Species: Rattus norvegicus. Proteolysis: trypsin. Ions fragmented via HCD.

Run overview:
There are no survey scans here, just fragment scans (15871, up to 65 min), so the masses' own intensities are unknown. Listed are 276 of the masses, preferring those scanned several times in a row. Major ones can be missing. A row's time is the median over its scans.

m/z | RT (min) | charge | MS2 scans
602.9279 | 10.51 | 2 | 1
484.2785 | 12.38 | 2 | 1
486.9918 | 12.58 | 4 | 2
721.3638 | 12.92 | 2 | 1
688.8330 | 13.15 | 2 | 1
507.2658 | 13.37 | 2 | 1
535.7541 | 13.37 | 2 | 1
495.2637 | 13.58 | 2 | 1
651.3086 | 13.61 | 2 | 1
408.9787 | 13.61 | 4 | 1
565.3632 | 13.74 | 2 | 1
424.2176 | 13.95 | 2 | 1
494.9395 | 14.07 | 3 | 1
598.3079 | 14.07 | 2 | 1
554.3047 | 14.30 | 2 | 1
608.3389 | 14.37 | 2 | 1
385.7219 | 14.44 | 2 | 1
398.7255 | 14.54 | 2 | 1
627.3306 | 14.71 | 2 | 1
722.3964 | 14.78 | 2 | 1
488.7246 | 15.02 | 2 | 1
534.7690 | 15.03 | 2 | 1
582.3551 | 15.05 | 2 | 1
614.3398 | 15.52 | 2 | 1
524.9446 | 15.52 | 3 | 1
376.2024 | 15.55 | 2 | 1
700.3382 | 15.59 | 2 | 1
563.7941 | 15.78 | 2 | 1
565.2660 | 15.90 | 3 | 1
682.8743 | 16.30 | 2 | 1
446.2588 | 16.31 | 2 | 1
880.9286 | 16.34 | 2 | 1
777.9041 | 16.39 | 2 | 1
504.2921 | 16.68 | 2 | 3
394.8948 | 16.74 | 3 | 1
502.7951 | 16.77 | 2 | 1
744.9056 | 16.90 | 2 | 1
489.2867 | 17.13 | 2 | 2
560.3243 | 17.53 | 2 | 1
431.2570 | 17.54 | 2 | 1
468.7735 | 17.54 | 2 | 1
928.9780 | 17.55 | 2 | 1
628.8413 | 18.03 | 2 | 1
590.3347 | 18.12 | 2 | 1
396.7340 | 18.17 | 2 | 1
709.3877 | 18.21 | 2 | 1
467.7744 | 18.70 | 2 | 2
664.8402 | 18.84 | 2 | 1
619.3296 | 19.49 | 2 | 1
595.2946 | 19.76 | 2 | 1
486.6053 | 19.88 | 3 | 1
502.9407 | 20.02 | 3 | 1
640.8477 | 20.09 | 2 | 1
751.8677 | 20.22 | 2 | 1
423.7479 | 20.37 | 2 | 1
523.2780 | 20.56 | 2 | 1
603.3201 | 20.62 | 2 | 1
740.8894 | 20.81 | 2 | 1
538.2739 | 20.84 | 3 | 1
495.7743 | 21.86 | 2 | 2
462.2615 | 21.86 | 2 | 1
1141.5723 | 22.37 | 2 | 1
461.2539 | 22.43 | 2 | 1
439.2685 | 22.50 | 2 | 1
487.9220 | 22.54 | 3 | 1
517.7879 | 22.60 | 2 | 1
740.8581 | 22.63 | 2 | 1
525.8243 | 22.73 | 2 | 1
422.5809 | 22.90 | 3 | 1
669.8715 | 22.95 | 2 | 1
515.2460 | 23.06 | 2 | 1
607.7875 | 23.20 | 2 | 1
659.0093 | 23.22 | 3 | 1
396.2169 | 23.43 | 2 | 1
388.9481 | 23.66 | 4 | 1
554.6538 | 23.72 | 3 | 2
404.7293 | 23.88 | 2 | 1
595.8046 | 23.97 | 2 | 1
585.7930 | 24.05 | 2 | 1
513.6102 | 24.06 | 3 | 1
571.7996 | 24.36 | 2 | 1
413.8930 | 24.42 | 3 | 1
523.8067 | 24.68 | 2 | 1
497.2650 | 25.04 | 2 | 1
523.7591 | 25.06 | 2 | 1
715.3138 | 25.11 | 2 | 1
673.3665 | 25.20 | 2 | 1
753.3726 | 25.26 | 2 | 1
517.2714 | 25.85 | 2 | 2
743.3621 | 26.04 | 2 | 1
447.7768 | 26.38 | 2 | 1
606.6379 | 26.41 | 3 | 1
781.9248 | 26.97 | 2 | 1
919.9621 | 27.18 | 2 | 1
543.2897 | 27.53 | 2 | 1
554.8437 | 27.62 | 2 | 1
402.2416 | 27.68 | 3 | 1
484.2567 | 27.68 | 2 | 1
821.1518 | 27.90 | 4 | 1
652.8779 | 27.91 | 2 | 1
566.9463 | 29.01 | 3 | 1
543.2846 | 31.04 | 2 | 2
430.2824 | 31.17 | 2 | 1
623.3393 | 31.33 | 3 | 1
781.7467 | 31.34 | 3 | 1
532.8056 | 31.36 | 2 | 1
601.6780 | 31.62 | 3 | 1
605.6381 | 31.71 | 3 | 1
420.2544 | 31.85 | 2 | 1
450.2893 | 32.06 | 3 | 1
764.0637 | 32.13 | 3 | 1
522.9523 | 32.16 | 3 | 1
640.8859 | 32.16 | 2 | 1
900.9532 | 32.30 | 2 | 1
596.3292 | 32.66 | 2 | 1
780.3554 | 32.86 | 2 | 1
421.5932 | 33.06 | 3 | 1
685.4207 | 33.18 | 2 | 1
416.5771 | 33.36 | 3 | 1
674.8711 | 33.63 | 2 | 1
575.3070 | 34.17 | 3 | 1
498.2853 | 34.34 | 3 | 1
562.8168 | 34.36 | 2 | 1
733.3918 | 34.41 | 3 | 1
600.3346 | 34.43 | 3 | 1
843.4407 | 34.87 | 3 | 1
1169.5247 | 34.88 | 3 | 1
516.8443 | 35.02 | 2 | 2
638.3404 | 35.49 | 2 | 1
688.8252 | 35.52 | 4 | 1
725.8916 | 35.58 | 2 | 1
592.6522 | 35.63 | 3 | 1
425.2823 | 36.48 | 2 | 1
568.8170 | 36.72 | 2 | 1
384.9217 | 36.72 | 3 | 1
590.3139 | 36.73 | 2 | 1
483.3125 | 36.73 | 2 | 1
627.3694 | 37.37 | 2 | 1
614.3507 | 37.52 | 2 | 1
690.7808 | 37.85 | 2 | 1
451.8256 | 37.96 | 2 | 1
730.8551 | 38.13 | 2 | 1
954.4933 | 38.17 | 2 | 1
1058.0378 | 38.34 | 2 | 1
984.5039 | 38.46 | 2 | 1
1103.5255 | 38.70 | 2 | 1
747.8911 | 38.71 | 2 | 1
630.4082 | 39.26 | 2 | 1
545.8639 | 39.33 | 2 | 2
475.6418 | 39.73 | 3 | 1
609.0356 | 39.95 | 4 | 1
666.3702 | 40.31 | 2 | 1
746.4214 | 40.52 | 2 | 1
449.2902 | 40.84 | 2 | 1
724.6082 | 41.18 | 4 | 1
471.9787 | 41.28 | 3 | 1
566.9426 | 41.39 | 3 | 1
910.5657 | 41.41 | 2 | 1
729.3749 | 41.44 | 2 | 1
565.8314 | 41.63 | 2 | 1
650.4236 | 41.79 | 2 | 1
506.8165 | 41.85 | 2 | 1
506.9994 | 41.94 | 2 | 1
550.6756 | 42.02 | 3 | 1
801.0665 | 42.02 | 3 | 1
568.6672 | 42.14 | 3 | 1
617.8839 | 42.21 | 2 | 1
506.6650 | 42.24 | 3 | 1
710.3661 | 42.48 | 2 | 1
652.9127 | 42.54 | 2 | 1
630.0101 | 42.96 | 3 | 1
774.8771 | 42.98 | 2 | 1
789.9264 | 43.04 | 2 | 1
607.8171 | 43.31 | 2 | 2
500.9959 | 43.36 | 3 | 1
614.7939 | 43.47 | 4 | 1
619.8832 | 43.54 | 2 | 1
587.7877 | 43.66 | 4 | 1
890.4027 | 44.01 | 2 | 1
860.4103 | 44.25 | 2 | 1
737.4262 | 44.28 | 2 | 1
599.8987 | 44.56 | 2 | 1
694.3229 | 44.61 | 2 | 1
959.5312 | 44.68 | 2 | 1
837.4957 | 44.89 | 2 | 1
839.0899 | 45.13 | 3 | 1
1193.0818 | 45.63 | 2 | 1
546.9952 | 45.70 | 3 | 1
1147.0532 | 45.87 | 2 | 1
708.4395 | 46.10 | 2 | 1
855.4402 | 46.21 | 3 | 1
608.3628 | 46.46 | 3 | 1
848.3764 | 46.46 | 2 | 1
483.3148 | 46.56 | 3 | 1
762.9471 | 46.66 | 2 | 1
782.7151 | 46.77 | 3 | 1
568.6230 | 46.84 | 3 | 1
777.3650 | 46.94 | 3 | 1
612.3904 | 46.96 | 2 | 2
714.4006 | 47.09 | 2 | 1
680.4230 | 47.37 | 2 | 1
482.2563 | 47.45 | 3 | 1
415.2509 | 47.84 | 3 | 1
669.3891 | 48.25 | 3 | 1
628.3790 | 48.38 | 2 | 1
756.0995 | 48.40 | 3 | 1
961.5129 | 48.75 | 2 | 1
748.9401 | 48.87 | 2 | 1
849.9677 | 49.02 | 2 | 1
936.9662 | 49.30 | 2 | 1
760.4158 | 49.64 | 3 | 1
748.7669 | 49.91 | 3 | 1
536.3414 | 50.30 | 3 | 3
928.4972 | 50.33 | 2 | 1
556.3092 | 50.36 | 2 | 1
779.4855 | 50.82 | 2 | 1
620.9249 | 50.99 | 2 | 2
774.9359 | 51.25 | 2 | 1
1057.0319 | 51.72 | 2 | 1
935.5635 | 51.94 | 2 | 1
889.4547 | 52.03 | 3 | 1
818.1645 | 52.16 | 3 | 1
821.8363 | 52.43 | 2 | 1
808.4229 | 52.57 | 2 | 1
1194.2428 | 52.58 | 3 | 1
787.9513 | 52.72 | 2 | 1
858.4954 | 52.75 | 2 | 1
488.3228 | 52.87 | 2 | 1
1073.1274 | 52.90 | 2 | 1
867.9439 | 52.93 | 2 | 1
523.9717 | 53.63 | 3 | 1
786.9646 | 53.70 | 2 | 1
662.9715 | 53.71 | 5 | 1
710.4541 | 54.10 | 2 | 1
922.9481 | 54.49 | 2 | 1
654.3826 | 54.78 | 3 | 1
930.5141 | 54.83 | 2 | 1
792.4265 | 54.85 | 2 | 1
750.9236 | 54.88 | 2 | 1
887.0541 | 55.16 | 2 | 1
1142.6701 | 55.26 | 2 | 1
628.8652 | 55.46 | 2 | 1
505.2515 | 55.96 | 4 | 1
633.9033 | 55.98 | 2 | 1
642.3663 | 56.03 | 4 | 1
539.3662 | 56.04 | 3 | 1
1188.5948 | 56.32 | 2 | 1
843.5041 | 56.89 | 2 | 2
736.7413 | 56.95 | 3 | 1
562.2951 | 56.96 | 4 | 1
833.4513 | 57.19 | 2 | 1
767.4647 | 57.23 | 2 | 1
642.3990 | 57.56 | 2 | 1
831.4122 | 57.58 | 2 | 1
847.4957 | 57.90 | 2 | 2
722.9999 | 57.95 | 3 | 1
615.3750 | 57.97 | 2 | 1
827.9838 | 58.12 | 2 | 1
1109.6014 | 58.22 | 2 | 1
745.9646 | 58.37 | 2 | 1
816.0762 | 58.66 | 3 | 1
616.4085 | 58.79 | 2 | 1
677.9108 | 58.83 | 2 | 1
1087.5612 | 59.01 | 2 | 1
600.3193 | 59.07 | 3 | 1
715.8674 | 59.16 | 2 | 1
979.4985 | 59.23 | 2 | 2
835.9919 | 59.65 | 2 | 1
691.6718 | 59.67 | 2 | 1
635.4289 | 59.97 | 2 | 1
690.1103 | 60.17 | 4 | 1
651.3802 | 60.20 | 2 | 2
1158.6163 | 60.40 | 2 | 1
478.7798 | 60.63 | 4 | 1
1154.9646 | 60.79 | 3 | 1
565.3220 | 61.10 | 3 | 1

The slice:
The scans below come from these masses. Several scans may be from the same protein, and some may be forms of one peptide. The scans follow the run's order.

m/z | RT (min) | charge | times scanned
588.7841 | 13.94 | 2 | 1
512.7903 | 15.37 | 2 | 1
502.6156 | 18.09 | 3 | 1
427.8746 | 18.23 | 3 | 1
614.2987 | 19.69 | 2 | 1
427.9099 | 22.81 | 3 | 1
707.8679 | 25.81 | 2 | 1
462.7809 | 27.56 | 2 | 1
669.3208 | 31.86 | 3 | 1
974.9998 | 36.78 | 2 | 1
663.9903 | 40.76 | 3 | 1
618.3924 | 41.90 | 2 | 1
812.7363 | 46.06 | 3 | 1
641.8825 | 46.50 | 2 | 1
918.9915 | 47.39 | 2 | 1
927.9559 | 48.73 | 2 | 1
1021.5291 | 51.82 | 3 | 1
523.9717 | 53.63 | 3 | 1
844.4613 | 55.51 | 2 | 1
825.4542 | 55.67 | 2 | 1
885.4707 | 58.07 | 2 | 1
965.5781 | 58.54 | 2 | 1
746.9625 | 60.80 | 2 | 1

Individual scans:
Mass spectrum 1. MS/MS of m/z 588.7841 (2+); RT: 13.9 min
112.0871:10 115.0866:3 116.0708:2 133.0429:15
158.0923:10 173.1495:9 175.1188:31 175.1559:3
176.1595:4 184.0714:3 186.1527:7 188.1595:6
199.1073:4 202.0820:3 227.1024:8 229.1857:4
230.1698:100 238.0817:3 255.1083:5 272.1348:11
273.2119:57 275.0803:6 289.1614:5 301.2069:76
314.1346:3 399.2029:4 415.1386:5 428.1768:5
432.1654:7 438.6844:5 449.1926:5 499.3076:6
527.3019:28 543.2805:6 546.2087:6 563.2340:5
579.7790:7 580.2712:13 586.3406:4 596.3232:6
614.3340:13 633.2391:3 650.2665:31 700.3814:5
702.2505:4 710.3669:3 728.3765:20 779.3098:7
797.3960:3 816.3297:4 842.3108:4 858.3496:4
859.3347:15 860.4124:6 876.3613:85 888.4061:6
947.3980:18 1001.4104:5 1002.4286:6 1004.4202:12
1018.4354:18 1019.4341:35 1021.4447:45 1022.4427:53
Proposed sequence: [TMT6plex]-APESNC[Carbamidomethyl]NR, confident, 99%
Protein: H-2 class II histocompatibility antigen gamma chain (Cd74, P10247)
Assigned peaks: 175.1188 y1; 289.1614 y2; 449.1926 y3; 563.2340 y4; 650.2665 y5; 779.3098 y6; 876.3613 y7; 438.6844 y7²⁺; 301.2069 b1; 527.3019 b3; 614.3340 b4; 728.3765 b5; 888.4061 b6; 158.0923 y1-NH3; 272.1348 y2-NH3; 432.1654 y3-NH3; 546.2087 y4-NH3; 633.2391 y5-NH3; 858.3496 y7-H2O; 859.3347 y7-NH3; 596.3232 b4-H2O; 710.3669 b5-H2O; 273.2119 a1; 499.3076 a3; 586.3406 a4; 700.3814 a5; 860.4124 a6; 579.7790 p-H2O²⁺; 580.2712 p-NH3²⁺; 184.0714 internal SN-H2O; 199.1073 internal PE-CO; 202.0820 internal SN; 227.1024 internal PE; 275.0803 internal NC[Carbamidomethyl]; 314.1346 internal PES; 428.1768 internal PESN; 702.2505 internal PESNC[Carbamidomethyl]N; 112.0871 imm(R-NH3); 133.0429 imm(C(cam)); 230.1698 intact tag

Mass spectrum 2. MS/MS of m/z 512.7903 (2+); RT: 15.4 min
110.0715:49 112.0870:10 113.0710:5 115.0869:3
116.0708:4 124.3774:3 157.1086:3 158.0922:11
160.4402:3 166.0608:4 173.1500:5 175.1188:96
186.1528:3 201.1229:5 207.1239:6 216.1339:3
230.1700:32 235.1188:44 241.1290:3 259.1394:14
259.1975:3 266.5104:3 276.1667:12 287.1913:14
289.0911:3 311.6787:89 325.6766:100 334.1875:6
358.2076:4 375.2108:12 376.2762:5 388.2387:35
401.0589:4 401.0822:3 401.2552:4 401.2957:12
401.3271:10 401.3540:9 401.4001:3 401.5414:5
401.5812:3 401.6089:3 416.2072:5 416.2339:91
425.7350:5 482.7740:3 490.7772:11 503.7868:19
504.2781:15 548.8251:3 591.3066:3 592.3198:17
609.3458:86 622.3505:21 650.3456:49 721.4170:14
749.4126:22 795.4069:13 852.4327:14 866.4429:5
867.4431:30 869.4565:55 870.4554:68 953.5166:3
Proposed sequence: [TMT6plex]-GEPHVTR, fairly confident, 85%
Protein: Serine/threonine-protein phosphatase 2A catalytic subunit alpha isoform (Ppp2ca, P63331) (or a close relative)
Assigned peaks: 175.1188 y1; 276.1667 y2; 609.3458 y5; 287.1913 b1; 416.2339 b2; 650.3456 b4; 325.6766 b4²⁺; 749.4126 b5; 375.2108 b5²⁺; 425.7350 b6²⁺; 157.1086 y1-H2O; 158.0922 y1-NH3; 259.1394 y2-NH3; 358.2076 y3-NH3; 592.3198 y5-NH3; 259.1975 a1; 388.2387 a2; 622.3505 a4; 721.4170 a5; 503.7868 p-H2O²⁺; 504.2781 p-NH3²⁺; 201.1229 internal VT; 207.1239 internal PH-CO; 235.1188 internal PH; 334.1875 internal PHV; 110.0715 imm(H); 112.0870 imm(R-NH3); 230.1700 intact tag

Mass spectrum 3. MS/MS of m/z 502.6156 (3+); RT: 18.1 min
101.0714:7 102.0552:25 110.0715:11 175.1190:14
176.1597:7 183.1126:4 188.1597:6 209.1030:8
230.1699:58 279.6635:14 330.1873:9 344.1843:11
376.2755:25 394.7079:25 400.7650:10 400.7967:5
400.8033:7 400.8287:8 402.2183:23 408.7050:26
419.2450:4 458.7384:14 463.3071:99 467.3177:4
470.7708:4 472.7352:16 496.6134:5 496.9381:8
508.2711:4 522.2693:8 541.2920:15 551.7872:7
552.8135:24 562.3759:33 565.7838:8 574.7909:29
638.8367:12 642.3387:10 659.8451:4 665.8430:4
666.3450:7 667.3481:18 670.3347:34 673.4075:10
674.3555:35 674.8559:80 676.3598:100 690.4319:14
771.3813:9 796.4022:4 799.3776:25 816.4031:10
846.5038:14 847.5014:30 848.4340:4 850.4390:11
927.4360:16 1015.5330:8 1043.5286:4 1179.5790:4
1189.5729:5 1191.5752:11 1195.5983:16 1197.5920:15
Proposed sequence: [TMT6plex]-GDREEQVSK[TMT6plex], confident, 99%
Protein: Consortin, connexin sorting protein (Cnst, A0A8I5ZKG8)
Assigned peaks: 376.2755 y1; 463.3071 y2; 562.3759 y3; 690.4319 y4; 552.8135 y7²⁺; 402.2183 b2; 279.6635 b3²⁺; 344.1843 b4²⁺; 816.4031 b5; 408.7050 b5²⁺; 472.7352 b6²⁺; 1043.5286 b7; 522.2693 b7²⁺; 565.7838 b8²⁺; 673.4075 y4-NH3; 541.2920 b3-NH3; 670.3347 b4-NH3; 799.3776 b5-NH3; 927.4360 b6-NH3; 1015.5330 a7; 496.6134 p-H2O³⁺; 496.9381 p-NH3³⁺; 101.0714 imm(Q); 102.0552 imm(E); 230.1699 intact tag

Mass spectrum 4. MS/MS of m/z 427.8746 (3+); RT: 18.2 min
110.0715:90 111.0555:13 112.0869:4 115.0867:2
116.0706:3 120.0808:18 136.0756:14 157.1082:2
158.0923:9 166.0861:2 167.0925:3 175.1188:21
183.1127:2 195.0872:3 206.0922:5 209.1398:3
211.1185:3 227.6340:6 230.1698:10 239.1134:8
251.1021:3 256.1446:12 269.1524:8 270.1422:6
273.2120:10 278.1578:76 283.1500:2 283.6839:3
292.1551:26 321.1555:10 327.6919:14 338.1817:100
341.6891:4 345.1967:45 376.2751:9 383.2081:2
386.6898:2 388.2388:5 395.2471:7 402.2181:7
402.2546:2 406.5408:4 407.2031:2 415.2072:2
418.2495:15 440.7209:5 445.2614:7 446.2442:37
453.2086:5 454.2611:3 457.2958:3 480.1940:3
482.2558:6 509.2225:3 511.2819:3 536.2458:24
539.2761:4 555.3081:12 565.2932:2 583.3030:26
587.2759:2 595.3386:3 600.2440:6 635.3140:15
Proposed sequence: [TMT6plex]-DTHVM[Oxidation]DYR, confident, 99%
Protein: Proteasome activator complex subunit 2 (Psme2, Q63798)
Assigned peaks: 175.1188 y1; 338.1817 y2; 453.2086 y3; 600.2440 y4; 345.1967 b1; 446.2442 b2; 583.3030 b3; 292.1551 b3²⁺; 341.6891 b4²⁺; 415.2072 b5²⁺; 157.1082 y1-H2O; 158.0923 y1-NH3; 321.1555 y2-NH3; 536.2458 y4-CH4SO; 635.3140 y5-CH4SO; 565.2932 b3-H2O; 283.1500 b3-H2O²⁺; 418.2495 a2; 555.3081 a3; 406.5408 p-CH4SO³⁺; 211.1185 internal TH-CO; 239.1134 internal TH; 110.0715 imm(H); 112.0869 imm(R-NH3); 136.0756 imm(Y); 230.1698 intact tag

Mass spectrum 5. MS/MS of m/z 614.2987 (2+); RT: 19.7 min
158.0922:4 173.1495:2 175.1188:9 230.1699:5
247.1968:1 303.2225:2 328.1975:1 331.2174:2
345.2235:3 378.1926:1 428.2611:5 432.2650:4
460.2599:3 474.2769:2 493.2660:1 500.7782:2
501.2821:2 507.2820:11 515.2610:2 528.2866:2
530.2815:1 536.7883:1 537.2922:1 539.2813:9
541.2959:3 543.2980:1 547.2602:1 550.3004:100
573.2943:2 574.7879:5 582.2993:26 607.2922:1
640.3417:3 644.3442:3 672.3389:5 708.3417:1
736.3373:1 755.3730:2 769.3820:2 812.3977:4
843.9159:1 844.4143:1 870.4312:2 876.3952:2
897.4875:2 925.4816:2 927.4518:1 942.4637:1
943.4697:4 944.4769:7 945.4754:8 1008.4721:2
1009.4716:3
Proposed sequence: [TMT6plex]-TEM[Oxidation]EM[Oxidation]GLR, fairly confident, 90%
Protein: Hexokinase-1 (Hk1, P05708)
Assigned peaks: 175.1188 y1; 345.2235 y3; 331.2174 b1; 460.2599 b2; 607.2922 b3; 736.3373 b4; 158.0922 y1-NH3; 328.1975 y3-NH3; 428.2611 y4-CH4SO; 543.2980 b3-CH4SO; 672.3389 b4-CH4SO; 876.3952 b6-CH4SO; 303.2225 a1; 432.2650 a2; 708.3417 a4; 582.2993 p-CH4SO²⁺; 230.1699 intact tag

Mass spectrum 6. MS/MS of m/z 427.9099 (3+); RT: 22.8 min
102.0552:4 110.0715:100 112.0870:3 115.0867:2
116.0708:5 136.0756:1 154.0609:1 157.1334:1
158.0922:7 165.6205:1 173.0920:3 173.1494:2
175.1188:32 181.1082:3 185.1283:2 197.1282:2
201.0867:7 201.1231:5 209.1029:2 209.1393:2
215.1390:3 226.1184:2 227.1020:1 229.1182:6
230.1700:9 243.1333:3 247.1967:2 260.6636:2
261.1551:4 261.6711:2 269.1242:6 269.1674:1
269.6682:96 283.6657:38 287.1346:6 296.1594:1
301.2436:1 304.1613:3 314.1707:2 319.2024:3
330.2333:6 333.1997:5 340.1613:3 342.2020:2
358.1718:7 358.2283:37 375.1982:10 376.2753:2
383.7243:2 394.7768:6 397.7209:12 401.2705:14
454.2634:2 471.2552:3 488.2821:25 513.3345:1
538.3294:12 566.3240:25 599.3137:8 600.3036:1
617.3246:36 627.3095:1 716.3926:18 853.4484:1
Proposed sequence: [TMT6plex]-QAHVELAER, confident, 99%
Protein: DNA polymerase delta catalytic subunit (Pold1, O54747)
Assigned peaks: 175.1188 y1; 304.1613 y2; 375.1982 y3; 488.2821 y4; 617.3246 y5; 716.3926 y6; 853.4484 y7; 358.2283 b1; 566.3240 b3; 283.6657 b3²⁺; 333.1997 b4²⁺; 397.7209 b5²⁺; 454.2634 b6²⁺; 158.0922 y1-NH3; 287.1346 y2-NH3; 358.1718 y3-NH3; 471.2552 y4-NH3; 599.3137 y5-H2O; 600.3036 y5-NH3; 330.2333 a1; 401.2705 a2; 538.3294 a3; 157.1334 internal LA-CO; 173.0920 internal AE-CO; 181.1082 internal AH-CO; 185.1283 internal LA; 201.0867 internal AE; 201.1231 internal VE-CO; 209.1029 internal AH; 215.1390 internal EL-CO; 229.1182 internal VE; 243.1333 internal EL; 296.1594 internal ELA-H2O; 314.1707 internal ELA; 342.2020 internal VEL; 102.0552 imm(E); 110.0715 imm(H); 112.0870 imm(R-NH3); 230.1700 intact tag

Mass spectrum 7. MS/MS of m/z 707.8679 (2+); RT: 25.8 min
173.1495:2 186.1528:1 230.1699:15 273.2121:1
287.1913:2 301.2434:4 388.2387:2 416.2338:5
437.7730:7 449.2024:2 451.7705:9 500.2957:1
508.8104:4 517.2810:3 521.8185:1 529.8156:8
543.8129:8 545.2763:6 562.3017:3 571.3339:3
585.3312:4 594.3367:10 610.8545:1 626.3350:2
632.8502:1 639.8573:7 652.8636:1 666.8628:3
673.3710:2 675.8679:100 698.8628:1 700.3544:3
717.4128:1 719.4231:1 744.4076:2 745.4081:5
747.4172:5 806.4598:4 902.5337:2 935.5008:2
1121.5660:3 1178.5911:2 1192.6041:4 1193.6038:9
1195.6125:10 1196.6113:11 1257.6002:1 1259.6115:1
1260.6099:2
Proposed sequence: [TMT6plex]-GEEK[TMT6plex]PSM[Oxidation]Y, fairly confident, 90%
Protein: Proteasome activator complex subunit 2 (Psme2, Q63798)
Assigned peaks: 287.1913 b1; 416.2338 b2; 545.2763 b3; 902.5337 b4; 451.7705 b4²⁺; 500.2957 b5²⁺; 543.8129 b6²⁺; 449.2024 y4-CH4SO; 806.4598 y5-CH4SO; 935.5008 y6-CH4SO; 388.2387 a2; 517.2810 a3; 675.8679 p-CH4SO²⁺; 698.8628 p-H2O²⁺; 230.1699 intact tag

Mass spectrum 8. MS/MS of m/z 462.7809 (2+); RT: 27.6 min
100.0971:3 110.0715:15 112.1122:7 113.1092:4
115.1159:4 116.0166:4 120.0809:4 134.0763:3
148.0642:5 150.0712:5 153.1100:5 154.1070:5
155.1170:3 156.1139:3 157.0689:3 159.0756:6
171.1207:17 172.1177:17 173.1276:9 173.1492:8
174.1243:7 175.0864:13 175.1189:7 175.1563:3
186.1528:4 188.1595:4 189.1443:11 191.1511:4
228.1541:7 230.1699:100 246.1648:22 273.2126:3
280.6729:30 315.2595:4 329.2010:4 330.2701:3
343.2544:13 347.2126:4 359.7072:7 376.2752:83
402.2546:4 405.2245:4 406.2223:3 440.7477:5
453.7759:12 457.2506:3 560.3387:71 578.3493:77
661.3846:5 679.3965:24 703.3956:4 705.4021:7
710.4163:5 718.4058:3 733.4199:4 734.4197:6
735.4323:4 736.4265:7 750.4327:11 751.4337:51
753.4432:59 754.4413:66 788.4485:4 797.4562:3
Proposed sequence: none found

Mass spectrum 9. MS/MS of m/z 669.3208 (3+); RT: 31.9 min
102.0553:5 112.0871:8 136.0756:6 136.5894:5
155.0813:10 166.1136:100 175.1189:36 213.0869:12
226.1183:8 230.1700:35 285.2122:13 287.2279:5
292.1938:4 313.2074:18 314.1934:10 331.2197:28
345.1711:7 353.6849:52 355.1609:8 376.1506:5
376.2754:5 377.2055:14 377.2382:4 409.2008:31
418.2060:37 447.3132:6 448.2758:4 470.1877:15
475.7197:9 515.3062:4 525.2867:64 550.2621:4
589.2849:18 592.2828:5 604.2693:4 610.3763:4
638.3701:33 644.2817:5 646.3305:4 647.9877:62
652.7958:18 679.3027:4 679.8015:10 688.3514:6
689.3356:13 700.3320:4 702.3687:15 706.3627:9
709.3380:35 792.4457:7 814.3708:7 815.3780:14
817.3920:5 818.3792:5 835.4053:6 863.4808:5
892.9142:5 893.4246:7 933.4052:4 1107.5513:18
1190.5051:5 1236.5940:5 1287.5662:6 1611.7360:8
Proposed sequence: [TMT6plex]-M[Oxidation]PDLPGAEDEPYDRR, confident, 99%
Protein: Kynurenine--oxoglutarate transaminase 1 (Kyat1, Q08415)
Assigned peaks: 175.1189 y1; 331.2197 y2; 166.1136 y2²⁺; 706.3627 y5; 353.6849 y5²⁺; 835.4053 y6; 418.2060 y6²⁺; 475.7197 y7²⁺; 604.2693 y10²⁺; 652.7958 y11²⁺; 709.3380 y12²⁺; 815.3780 y14²⁺; 377.2055 b1; 589.2849 b3; 702.3687 b4; 313.2074 y2-H2O; 314.1934 y2-NH3; 592.2828 y4-NH3; 688.3514 y5-H2O; 689.3356 y5-NH3; 345.1711 y5-NH3²⁺; 817.3920 y6-H2O; 818.3792 y6-NH3; 409.2008 y6-H2O²⁺; 933.4052 y7-NH3; 1190.5051 y10-NH3; 1287.5662 y11-NH3; 644.2817 y11-NH3²⁺; 700.3320 y12-H2O²⁺; 1611.7360 y14-H2O; 525.2867 b3-CH4SO; 638.3701 b4-CH4SO; 792.4457 b6-CH4SO; 863.4808 b7-CH4SO; 1107.5513 b9-CH4SO; 1236.5940 b10-CH4SO; 647.9877 p-CH4SO³⁺; 155.0813 internal PG; 213.0869 internal PD; 226.1183 internal PGA; 355.1609 internal PGAE; 376.1506 internal PYD; 470.1877 internal PGAED; 102.0553 imm(E); 112.0871 imm(R-NH3); 136.0756 imm(Y); 230.1700 intact tag

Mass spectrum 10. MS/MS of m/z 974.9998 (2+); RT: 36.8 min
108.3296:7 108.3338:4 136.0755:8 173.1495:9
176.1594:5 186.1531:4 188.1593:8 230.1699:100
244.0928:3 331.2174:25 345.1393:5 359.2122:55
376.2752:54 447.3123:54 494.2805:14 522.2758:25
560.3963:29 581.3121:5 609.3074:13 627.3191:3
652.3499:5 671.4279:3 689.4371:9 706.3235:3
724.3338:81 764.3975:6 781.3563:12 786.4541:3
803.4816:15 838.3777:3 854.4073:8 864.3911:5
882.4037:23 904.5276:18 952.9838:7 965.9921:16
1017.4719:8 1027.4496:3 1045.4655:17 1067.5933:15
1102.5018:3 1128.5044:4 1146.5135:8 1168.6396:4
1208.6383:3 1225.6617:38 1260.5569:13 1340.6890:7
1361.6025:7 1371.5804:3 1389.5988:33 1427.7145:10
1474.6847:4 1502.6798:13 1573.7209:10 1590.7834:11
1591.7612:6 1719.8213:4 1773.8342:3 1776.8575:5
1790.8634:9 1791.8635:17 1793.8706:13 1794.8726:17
Proposed sequence: [TMT6plex]-EYSDGTYTNEIAK[TMT6plex], confident, 99%
Protein: Hephaestin (Heph, Q920H8)
Assigned peaks: 376.2752 y1; 447.3123 y2; 560.3963 y3; 689.4371 y4; 803.4816 y5; 904.5276 y6; 1067.5933 y7; 1168.6396 y8; 1225.6617 y9; 1340.6890 y10; 1427.7145 y11; 1590.7834 y12; 359.2122 b1; 522.2758 b2; 609.3074 b3; 724.3338 b4; 781.3563 b5; 882.4037 b6; 1045.4655 b7; 1146.5135 b8; 1260.5569 b9; 1389.5988 b10; 1502.6798 b11; 1573.7209 b12; 671.4279 y4-H2O; 786.4541 y5-NH3; 1208.6383 y9-NH3; 706.3235 b4-H2O; 864.3911 b6-H2O; 1027.4496 b7-H2O; 1128.5044 b8-H2O; 1371.5804 b10-H2O; 331.2174 a1; 494.2805 a2; 581.3121 a3; 854.4073 a6; 1017.4719 a7; 1361.6025 a10; 1474.6847 a11; 965.9921 p-H2O²⁺; 244.0928 internal NE; 345.1393 internal TNE; 136.0755 imm(Y); 230.1699 intact tag

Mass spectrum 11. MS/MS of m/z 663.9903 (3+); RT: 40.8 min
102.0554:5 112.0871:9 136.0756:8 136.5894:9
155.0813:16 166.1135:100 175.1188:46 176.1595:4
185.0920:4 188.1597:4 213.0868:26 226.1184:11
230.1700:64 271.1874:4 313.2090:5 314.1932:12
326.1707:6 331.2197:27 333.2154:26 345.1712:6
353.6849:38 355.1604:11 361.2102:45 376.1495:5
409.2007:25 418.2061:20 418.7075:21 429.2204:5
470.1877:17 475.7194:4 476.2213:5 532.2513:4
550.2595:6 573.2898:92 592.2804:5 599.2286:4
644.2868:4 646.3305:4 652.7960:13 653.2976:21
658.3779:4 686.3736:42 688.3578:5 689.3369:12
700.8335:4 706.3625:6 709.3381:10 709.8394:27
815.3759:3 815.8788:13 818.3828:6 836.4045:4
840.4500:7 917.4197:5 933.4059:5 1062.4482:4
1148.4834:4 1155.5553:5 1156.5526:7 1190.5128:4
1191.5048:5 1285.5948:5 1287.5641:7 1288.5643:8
Against scan 9, the neutral mass is about 15.99 Da lighter. Shared peaks include that scan's y2²⁺, y5, y5²⁺, y6²⁺, y7²⁺, y11²⁺, y12²⁺ and y14²⁺. Shifted by that mass: scan 9's b1 to 361.2102, b3 to 573.2898, b4 to 686.3736.
Proposed sequence: [TMT6plex]-MPDLPGAEDEPYDRR, confident, 99%
Protein: Kynurenine--oxoglutarate transaminase 1 (Kyat1, Q08415)
Assigned peaks: 175.1188 y1; 331.2197 y2; 166.1135 y2²⁺; 706.3625 y5; 353.6849 y5²⁺; 418.2061 y6²⁺; 475.7194 y7²⁺; 652.7960 y11²⁺; 709.3381 y12²⁺; 815.3759 y14²⁺; 361.2102 b1; 573.2898 b3; 686.3736 b4; 840.4500 b6; 1155.5553 b9; 313.2090 y2-H2O; 314.1932 y2-NH3; 429.2204 y3-NH3; 592.2804 y4-NH3; 688.3578 y5-H2O; 689.3369 y5-NH3; 345.1712 y5-NH3²⁺; 818.3828 y6-NH3; 409.2007 y6-H2O²⁺; 933.4059 y7-NH3; 1062.4482 y8-NH3; 1190.5128 y10-NH3; 1287.5641 y11-NH3; 644.2868 y11-NH3²⁺; 333.2154 a1; 658.3779 a4; 155.0813 internal PG; 185.0920 internal PD-CO; 213.0868 internal PD; 226.1184 internal PGA; 326.1707 internal PDL; 355.1604 internal PGAE; 376.1495 internal PYD; 470.1877 internal PGAED; 532.2513 internal PYDR; 599.2286 internal PGAEDE; 102.0554 imm(E); 112.0871 imm(R-NH3); 136.0756 imm(Y); 230.1700 intact tag; 418.7075 y6²⁺ 13C; 1288.5643 y11-NH3 13C

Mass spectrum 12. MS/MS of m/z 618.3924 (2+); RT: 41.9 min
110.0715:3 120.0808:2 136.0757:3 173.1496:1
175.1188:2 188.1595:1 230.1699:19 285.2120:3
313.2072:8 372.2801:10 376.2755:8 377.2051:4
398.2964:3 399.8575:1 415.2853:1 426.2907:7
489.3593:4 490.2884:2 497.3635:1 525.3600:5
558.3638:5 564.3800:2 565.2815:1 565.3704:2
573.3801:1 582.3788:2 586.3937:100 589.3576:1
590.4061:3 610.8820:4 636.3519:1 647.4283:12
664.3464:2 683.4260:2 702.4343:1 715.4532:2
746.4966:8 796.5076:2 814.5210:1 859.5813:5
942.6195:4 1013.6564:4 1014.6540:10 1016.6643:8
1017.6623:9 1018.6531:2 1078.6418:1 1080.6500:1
Proposed sequence: [TMT6plex]-M[Oxidation]IVGTLK[TMT6plex], confident, 99%
Protein: U6 snRNA-associated Sm-like protein LSm8 (Lsm8, A6IE42)
Assigned peaks: 376.2755 y1; 489.3593 y2; 590.4061 y3; 647.4283 y4; 746.4966 y5; 859.5813 y6; 377.2051 b1; 490.2884 b2; 589.3576 b3; 573.3801 y3-NH3; 426.2907 b2-CH4SO; 525.3600 b3-CH4SO; 582.3788 b4-CH4SO; 683.4260 b5-CH4SO; 796.5076 b6-CH4SO; 586.3937 p-CH4SO²⁺; 230.1699 intact tag

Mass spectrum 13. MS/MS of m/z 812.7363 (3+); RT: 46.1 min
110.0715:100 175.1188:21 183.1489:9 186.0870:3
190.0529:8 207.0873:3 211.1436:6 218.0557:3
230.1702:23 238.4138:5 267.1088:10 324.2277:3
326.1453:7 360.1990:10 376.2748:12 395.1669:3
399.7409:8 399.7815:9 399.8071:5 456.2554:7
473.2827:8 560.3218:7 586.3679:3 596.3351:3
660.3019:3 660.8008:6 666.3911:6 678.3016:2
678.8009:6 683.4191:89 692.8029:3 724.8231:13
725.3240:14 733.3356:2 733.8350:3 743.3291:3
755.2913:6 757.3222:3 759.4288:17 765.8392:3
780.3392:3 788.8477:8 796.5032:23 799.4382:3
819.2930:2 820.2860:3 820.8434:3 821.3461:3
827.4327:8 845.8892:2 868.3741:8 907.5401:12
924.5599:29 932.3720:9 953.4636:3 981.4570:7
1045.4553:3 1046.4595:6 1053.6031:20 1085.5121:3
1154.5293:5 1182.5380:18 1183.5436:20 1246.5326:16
Proposed sequence: [Acetyl]-M[Oxidation]DDQRDLISNHEQLPILGQR, confident, 99%
Protein: H-2 class II histocompatibility antigen gamma chain (Cd74, P10247)
Assigned peaks: 175.1188 y1; 360.1990 y3; 473.2827 y4; 586.3679 y5; 683.4191 y6; 796.5032 y7; 924.5599 y8; 1053.6031 y9; 190.0529 b1; 819.2930 b6; 932.3720 b7; 1045.4553 b8; 1246.5326 b10; 820.8434 b13²⁺; 456.2554 y4-NH3; 666.3911 y6-NH3; 907.5401 y8-NH3; 755.2913 b6-CH4SO; 868.3741 b7-CH4SO; 981.4570 b8-CH4SO; 1182.5380 b10-CH4SO; 183.1489 internal LP-CO; 186.0870 internal GQ; 211.1436 internal LP; 267.1088 internal HE; 324.2277 internal LPI; 395.1669 internal HEQ; 110.0715 imm(H); 821.3461 b13²⁺ 13C; 1183.5436 b10-CH4SO 13C

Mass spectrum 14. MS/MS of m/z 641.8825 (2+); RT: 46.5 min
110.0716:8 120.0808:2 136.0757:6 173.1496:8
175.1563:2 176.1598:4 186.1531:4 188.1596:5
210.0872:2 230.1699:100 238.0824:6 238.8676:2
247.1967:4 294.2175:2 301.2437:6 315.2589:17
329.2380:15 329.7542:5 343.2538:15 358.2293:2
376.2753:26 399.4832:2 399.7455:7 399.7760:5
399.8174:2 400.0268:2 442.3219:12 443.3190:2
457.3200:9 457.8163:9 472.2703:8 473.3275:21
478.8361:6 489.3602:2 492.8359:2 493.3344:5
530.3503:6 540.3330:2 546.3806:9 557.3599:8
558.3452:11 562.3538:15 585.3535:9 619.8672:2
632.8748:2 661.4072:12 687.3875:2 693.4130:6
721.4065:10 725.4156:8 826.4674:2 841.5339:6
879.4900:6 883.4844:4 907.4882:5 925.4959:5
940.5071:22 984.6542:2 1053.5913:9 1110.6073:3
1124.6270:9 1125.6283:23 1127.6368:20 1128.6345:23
Proposed sequence: [TMT6plex]-IGGTYWK[TMT6plex], confident, 99%
Protein: Hephaestin (Heph, Q920H8)
Assigned peaks: 376.2753 y1; 562.3538 y2; 725.4156 y3; 826.4674 y4; 883.4844 y5; 940.5071 y6; 343.2538 b1; 558.3452 b4; 721.4065 b5; 907.4882 b6; 540.3330 b4-H2O; 315.2589 a1; 530.3503 a4; 693.4130 a5; 879.4900 a6; 632.8748 p-H2O²⁺; 136.0757 imm(Y); 230.1699 intact tag

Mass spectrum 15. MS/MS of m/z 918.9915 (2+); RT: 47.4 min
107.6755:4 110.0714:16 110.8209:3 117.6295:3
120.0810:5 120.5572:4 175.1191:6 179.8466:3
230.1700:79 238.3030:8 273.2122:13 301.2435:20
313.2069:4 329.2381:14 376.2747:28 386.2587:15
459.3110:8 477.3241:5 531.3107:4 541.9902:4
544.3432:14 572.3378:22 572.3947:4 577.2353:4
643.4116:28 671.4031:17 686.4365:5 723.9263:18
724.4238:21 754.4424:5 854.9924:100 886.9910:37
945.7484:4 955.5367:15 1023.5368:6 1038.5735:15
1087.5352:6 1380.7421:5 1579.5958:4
Proposed sequence: [TMT6plex]-VGWVM[Oxidation]GPDNIM[Oxidation]K[TMT6plex], confident, 99%
Protein: Kynurenine--oxoglutarate transaminase 1 (Kyat1, Q08415)
Assigned peaks: 376.2747 y1; 329.2381 b1; 386.2587 b2; 572.3378 b3; 671.4031 b4; 1087.5352 b8; 459.3110 y2-CH4SO; 572.3947 y3-CH4SO; 686.4365 y4-CH4SO; 955.5367 y7-CH4SO; 754.4424 b5-CH4SO; 1023.5368 b8-CH4SO; 301.2435 a1; 544.3432 a3; 643.4116 a4; 886.9910 p-CH4SO²⁺; 230.1700 intact tag

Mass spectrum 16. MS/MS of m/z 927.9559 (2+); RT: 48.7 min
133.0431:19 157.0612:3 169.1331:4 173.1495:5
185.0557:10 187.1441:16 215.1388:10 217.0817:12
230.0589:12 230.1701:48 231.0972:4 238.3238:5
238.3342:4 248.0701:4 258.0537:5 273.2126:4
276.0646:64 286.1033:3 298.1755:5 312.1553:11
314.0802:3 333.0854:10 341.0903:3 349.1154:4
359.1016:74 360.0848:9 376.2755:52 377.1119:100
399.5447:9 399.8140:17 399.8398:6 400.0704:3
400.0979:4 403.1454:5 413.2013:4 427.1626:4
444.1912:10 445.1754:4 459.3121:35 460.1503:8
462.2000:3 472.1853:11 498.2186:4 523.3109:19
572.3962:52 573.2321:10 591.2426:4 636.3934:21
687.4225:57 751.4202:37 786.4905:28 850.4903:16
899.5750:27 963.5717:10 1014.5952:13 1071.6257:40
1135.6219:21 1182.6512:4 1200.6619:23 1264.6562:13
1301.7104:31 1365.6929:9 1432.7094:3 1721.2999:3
Proposed sequence: C[Carbamidomethyl]DTLTEGDLVDLM[Oxidation]K[TMT6plex], confident, 99%
Protein: Carbonyl reductase [NADPH] 3 (Cbr3, B2GV72)
Assigned peaks: 376.2755 y1; 523.3109 y2; 636.3934 y3; 751.4202 y4; 850.4903 y5; 963.5717 y6; 1135.6219 y8; 1264.6562 y9; 276.0646 b2; 377.1119 b3; 591.2426 b5; 459.3121 y2-CH4SO; 572.3962 y3-CH4SO; 687.4225 y4-CH4SO; 786.4905 y5-CH4SO; 899.5750 y6-CH4SO; 1014.5952 y7-CH4SO; 1071.6257 y8-CH4SO; 1200.6619 y9-CH4SO; 1301.7104 y10-CH4SO; 258.0537 b2-H2O; 359.1016 b3-H2O; 472.1853 b4-H2O; 573.2321 b5-H2O; 133.0431 a1; 248.0701 a2; 349.1154 a3; 187.1441 internal TL-CO; 215.1388 internal TL; 217.0817 internal DT; 231.0972 internal TE; 403.1454 internal TEGD; 230.1701 intact tag

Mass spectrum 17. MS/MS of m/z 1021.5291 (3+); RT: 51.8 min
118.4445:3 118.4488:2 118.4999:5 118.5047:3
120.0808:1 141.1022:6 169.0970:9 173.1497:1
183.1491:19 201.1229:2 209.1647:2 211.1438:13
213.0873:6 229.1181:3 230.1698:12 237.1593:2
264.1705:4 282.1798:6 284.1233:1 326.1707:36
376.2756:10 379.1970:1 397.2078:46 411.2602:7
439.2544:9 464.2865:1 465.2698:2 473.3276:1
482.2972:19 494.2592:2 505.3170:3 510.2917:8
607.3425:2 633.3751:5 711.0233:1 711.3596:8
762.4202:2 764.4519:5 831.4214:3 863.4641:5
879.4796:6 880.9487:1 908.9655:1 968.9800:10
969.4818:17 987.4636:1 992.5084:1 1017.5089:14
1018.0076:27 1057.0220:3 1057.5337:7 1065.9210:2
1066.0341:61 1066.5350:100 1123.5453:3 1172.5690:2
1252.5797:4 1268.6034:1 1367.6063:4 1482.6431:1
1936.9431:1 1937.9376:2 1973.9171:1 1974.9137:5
Proposed sequence: APLDIPIPDPPPK[TMT6plex]DDEMETEQEK[TMT6plex], confident, 99%
Protein: Proteasome activator complex subunit 2 (Psme2, Q63798)
Assigned peaks: 376.2756 y1; 505.3170 y2; 633.3751 y3; 762.4202 y4; 863.4641 y5; 992.5084 y6; 1123.5453 y7; 1252.5797 y8; 1367.6063 y9; 1482.6431 y10; 1936.9431 y12; 968.9800 y12²⁺; 1017.5089 y13²⁺; 1066.0341 y14²⁺; 169.0970 b2; 282.1798 b3; 397.2078 b4; 510.2917 b5; 607.3425 b6; 1057.0220 y14-H2O²⁺; 264.1705 b3-H2O; 379.1970 b4-H2O; 141.1022 a2; 482.2972 a5; 326.1707 internal PLD; 439.2544 internal PLDI; 764.4519 internal PPPK[TMT6plex]D; 879.4796 internal PPPK[TMT6plex]DD; 230.1698 intact tag; 969.4818 y12²⁺ 13C; 1018.0076 y13²⁺ 13C; 1066.5350 y14²⁺ 13C; 1937.9376 y12 13C

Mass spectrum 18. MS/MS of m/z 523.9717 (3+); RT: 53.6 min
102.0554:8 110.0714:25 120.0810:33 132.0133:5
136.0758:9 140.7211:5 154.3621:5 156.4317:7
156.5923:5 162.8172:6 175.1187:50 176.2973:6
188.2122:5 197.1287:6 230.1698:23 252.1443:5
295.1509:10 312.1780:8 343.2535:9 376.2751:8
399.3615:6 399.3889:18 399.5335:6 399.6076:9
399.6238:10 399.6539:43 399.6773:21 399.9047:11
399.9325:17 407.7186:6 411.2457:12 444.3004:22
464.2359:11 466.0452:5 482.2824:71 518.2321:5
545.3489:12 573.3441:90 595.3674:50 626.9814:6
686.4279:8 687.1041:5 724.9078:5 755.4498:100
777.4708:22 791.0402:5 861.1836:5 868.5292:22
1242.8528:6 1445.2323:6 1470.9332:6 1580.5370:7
Proposed sequence: unidentified

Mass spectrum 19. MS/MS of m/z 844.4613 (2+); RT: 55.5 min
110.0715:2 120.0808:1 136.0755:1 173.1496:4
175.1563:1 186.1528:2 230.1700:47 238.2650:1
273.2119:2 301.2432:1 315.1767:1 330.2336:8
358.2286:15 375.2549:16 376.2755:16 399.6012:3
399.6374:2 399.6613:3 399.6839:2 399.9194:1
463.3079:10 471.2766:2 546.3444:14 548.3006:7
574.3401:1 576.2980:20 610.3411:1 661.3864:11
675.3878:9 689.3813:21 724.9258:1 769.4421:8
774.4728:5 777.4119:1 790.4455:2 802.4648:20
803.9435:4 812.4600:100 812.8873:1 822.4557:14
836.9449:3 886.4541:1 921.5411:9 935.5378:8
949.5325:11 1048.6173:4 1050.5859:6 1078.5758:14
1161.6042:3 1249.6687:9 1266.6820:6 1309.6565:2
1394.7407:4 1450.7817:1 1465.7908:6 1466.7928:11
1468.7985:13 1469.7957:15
Proposed sequence: [TMT6plex]-QW[Dioxidation]LLFEM[Oxidation]SK[TMT6plex], fairly confident, 90%
Protein: H-2 class II histocompatibility antigen gamma chain (Cd74, P10247)
Assigned peaks: 376.2755 y1; 463.3079 y2; 610.3411 y3; 886.4541 y5; 358.2286 b1; 576.2980 b2; 689.3813 b3; 802.4648 b4; 949.5325 b5; 1078.5758 b6; 546.3444 y3-CH4SO; 675.3878 y4-CH4SO; 822.4557 y5-CH4SO; 935.5378 y6-CH4SO; 1048.6173 y7-CH4SO; 330.2336 a1; 548.3006 a2; 661.3864 a3; 774.4728 a4; 921.5411 a5; 1050.5859 a6; 812.4600 p-CH4SO²⁺; 120.0808 imm(F); 230.1700 intact tag

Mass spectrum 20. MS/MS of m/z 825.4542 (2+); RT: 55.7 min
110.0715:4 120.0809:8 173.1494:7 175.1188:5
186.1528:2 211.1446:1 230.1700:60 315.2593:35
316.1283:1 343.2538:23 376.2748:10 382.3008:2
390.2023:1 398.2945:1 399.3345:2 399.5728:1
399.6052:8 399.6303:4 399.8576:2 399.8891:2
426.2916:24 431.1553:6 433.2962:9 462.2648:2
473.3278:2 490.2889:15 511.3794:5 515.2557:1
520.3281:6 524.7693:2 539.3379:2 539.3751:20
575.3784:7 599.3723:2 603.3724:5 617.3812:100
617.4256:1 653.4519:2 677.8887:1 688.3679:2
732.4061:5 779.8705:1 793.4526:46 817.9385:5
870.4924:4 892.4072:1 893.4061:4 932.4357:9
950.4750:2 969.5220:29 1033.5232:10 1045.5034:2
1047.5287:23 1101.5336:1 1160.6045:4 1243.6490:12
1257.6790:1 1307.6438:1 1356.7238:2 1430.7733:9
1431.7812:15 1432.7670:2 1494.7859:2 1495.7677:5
Proposed sequence: [TMT6plex]-IM[Oxidation]LPW[Dioxidation]DPSGK[TMT6plex], fairly confident, 90%
Protein: Small ribosomal subunit protein uS3 (Rps3, P62909)
Assigned peaks: 376.2748 y1; 433.2962 y2; 520.3281 y3; 617.3812 y4; 732.4061 y5; 950.4750 y6; 1047.5287 y7; 1160.6045 y8; 1307.6438 y9; 343.2538 b1; 490.2889 b2; 603.3724 b3; 1033.5232 b6; 599.3723 y4-H2O; 1243.6490 y9-CH4SO; 426.2916 b2-CH4SO; 539.3751 b3-CH4SO; 969.5220 b6-CH4SO; 315.2593 a1; 575.3784 a3; 793.4526 p-CH4SO²⁺; 211.1446 internal LP; 316.1283 internal PW[Dioxidation]; 431.1553 internal PW[Dioxidation]D; 230.1700 intact tag

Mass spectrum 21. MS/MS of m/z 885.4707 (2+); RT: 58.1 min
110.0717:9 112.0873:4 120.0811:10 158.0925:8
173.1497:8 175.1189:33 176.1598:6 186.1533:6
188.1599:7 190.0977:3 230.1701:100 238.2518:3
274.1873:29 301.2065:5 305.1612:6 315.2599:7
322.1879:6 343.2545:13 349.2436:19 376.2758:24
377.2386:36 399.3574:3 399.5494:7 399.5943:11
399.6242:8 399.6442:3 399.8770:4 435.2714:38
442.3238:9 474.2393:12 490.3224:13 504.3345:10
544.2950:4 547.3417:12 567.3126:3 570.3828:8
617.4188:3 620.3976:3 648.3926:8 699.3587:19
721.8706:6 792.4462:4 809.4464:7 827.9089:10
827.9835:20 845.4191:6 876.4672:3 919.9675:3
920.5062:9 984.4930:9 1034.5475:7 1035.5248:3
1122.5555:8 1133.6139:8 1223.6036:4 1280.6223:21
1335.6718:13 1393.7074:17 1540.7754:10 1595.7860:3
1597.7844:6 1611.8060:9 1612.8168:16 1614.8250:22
Proposed sequence: [TMT6plex]-FLGTSGQNVSDIFR, confident, 99%
Protein: DNA polymerase delta subunit 2 (Pold2, Q6AXY4)
Assigned peaks: 175.1189 y1; 322.1879 y2; 435.2714 y3; 1035.5248 y9; 1122.5555 y10; 1223.6036 y11; 1280.6223 y12; 1393.7074 y13; 377.2386 b1; 490.3224 b2; 547.3417 b3; 648.3926 b4; 792.4462 b6; 920.5062 b7; 1034.5475 b8; 1133.6139 b9; 1335.6718 b11; 158.0925 y1-NH3; 305.1612 y2-NH3; 349.2436 a1; 620.3976 a4; 876.4672 p-H2O²⁺; 112.0873 imm(R-NH3); 120.0811 imm(F); 230.1701 intact tag

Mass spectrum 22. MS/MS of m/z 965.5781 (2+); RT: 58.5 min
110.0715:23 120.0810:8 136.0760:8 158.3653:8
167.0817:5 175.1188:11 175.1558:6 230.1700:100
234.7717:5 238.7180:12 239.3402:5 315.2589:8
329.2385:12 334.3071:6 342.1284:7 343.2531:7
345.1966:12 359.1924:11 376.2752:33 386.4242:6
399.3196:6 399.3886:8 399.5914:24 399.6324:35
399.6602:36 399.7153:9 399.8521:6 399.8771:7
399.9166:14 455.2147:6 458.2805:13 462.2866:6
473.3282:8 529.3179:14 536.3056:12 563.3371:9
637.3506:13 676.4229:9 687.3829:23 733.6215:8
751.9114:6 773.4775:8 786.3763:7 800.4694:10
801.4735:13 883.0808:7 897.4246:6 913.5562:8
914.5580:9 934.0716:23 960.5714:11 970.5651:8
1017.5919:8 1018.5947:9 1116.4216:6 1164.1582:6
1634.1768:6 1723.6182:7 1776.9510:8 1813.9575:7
Proposed sequence: [TMT6plex]-DIATGLIGPLITC[Carbamidomethyl]K[TMT6plex], confident, 99%
Protein: Hephaestin (Heph, Q920H8)
Assigned peaks: 376.2752 y1; 536.3056 y2; 637.3506 y3; 960.5714 y6; 1017.5919 y7; 345.1966 b1; 458.2805 b2; 529.3179 b3; 687.3829 b5; 800.4694 b6; 913.5562 b7; 230.1700 intact tag; 914.5580 b7 13C; 1018.5947 y7 13C

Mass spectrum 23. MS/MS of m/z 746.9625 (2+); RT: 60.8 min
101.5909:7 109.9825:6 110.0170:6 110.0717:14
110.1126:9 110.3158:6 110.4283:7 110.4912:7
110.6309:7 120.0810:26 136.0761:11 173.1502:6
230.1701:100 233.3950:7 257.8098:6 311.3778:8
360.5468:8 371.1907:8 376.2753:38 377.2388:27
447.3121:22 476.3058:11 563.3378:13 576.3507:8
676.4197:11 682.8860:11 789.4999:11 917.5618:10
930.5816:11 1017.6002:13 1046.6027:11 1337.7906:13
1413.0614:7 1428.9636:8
Proposed sequence: [TMT6plex]-FVSLLQEAK[TMT6plex], confident, 99%
Protein: RCG51568 (E2f4, A6IYN6)
Assigned peaks: 376.2753 y1; 447.3121 y2; 576.3507 y3; 930.5816 y6; 1017.6002 y7; 377.2388 b1; 476.3058 b2; 563.3378 b3; 676.4197 b4; 789.4999 b5; 917.5618 b6; 1046.6027 b7; 371.1907 internal LQE; 120.0810 imm(F); 230.1701 intact tag

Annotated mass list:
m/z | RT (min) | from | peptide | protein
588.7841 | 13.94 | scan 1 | [TMT6plex]-APESNC[Carbamidomethyl]NR | Cd74
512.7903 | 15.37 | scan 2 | [TMT6plex]-GEPHVTR | Ppp2ca (or a close relative)
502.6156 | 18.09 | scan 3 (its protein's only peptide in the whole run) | [TMT6plex]-GDREEQVSK[TMT6plex] | Cnst (rests on one peptide)
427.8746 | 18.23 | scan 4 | [TMT6plex]-DTHVM[Oxidation]DYR | Psme2
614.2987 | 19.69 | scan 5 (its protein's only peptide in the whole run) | [TMT6plex]-TEM[Oxidation]EM[Oxidation]GLR | Hk1 (rests on one peptide)
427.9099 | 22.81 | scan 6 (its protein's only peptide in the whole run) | [TMT6plex]-QAHVELAER | Pold1 (rests on one peptide)
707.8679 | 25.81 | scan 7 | [TMT6plex]-GEEK[TMT6plex]PSM[Oxidation]Y | Psme2
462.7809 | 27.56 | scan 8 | not assigned | -
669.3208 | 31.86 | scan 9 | [TMT6plex]-M[Oxidation]PDLPGAEDEPYDRR | Kyat1
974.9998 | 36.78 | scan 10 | [TMT6plex]-EYSDGTYTNEIAK[TMT6plex] | Heph
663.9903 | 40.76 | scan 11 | [TMT6plex]-MPDLPGAEDEPYDRR | Kyat1
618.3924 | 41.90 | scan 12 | [TMT6plex]-M[Oxidation]IVGTLK[TMT6plex] | Lsm8
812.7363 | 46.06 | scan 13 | [Acetyl]-M[Oxidation]DDQRDLISNHEQLPILGQR | Cd74
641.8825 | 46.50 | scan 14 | [TMT6plex]-IGGTYWK[TMT6plex] | Heph
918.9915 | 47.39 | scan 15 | [TMT6plex]-VGWVM[Oxidation]GPDNIM[Oxidation]K[TMT6plex] | Kyat1
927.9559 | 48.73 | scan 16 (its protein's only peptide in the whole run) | C[Carbamidomethyl]DTLTEGDLVDLM[Oxidation]K[TMT6plex] | Cbr3 (rests on one peptide)
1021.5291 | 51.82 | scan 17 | APLDIPIPDPPPK[TMT6plex]DDEMETEQEK[TMT6plex] | Psme2
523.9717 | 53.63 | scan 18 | not assigned | -
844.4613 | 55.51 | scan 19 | [TMT6plex]-QW[Dioxidation]LLFEM[Oxidation]SK[TMT6plex] | Cd74
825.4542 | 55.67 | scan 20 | [TMT6plex]-IM[Oxidation]LPW[Dioxidation]DPSGK[TMT6plex] | Rps3
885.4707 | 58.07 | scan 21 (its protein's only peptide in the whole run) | [TMT6plex]-FLGTSGQNVSDIFR | Pold2 (rests on one peptide)
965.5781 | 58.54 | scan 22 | [TMT6plex]-DIATGLIGPLITC[Carbamidomethyl]K[TMT6plex] | Heph
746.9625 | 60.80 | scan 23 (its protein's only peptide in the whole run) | [TMT6plex]-FVSLLQEAK[TMT6plex] | E2f4 (rests on one peptide)

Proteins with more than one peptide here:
- Scans 1, 13 and 19: 3 peptides of H-2 class II histocompatibility antigen gamma chain (Cd74, P10247). These scans cover residues 1-20, 23-30 and 170-178 of its 280 residues.
- Scans 4, 7 and 17: 3 peptides of Proteasome activator complex subunit 2 (Psme2, Q63798). These scans cover residues 62-84, 180-187 and 231-238 of its 238 residues.
- Scans 9, 11 and 15: 2 peptides of Kynurenine--oxoglutarate transaminase 1 (Kyat1, Q08415). These scans cover residues 256-267 and 351-365 of its 423 residues.
- Scans 10, 14 and 22: 3 peptides of Hephaestin (Heph, Q920H8). These scans cover residues 80-92, 194-207 and 424-430 of its 1157 residues.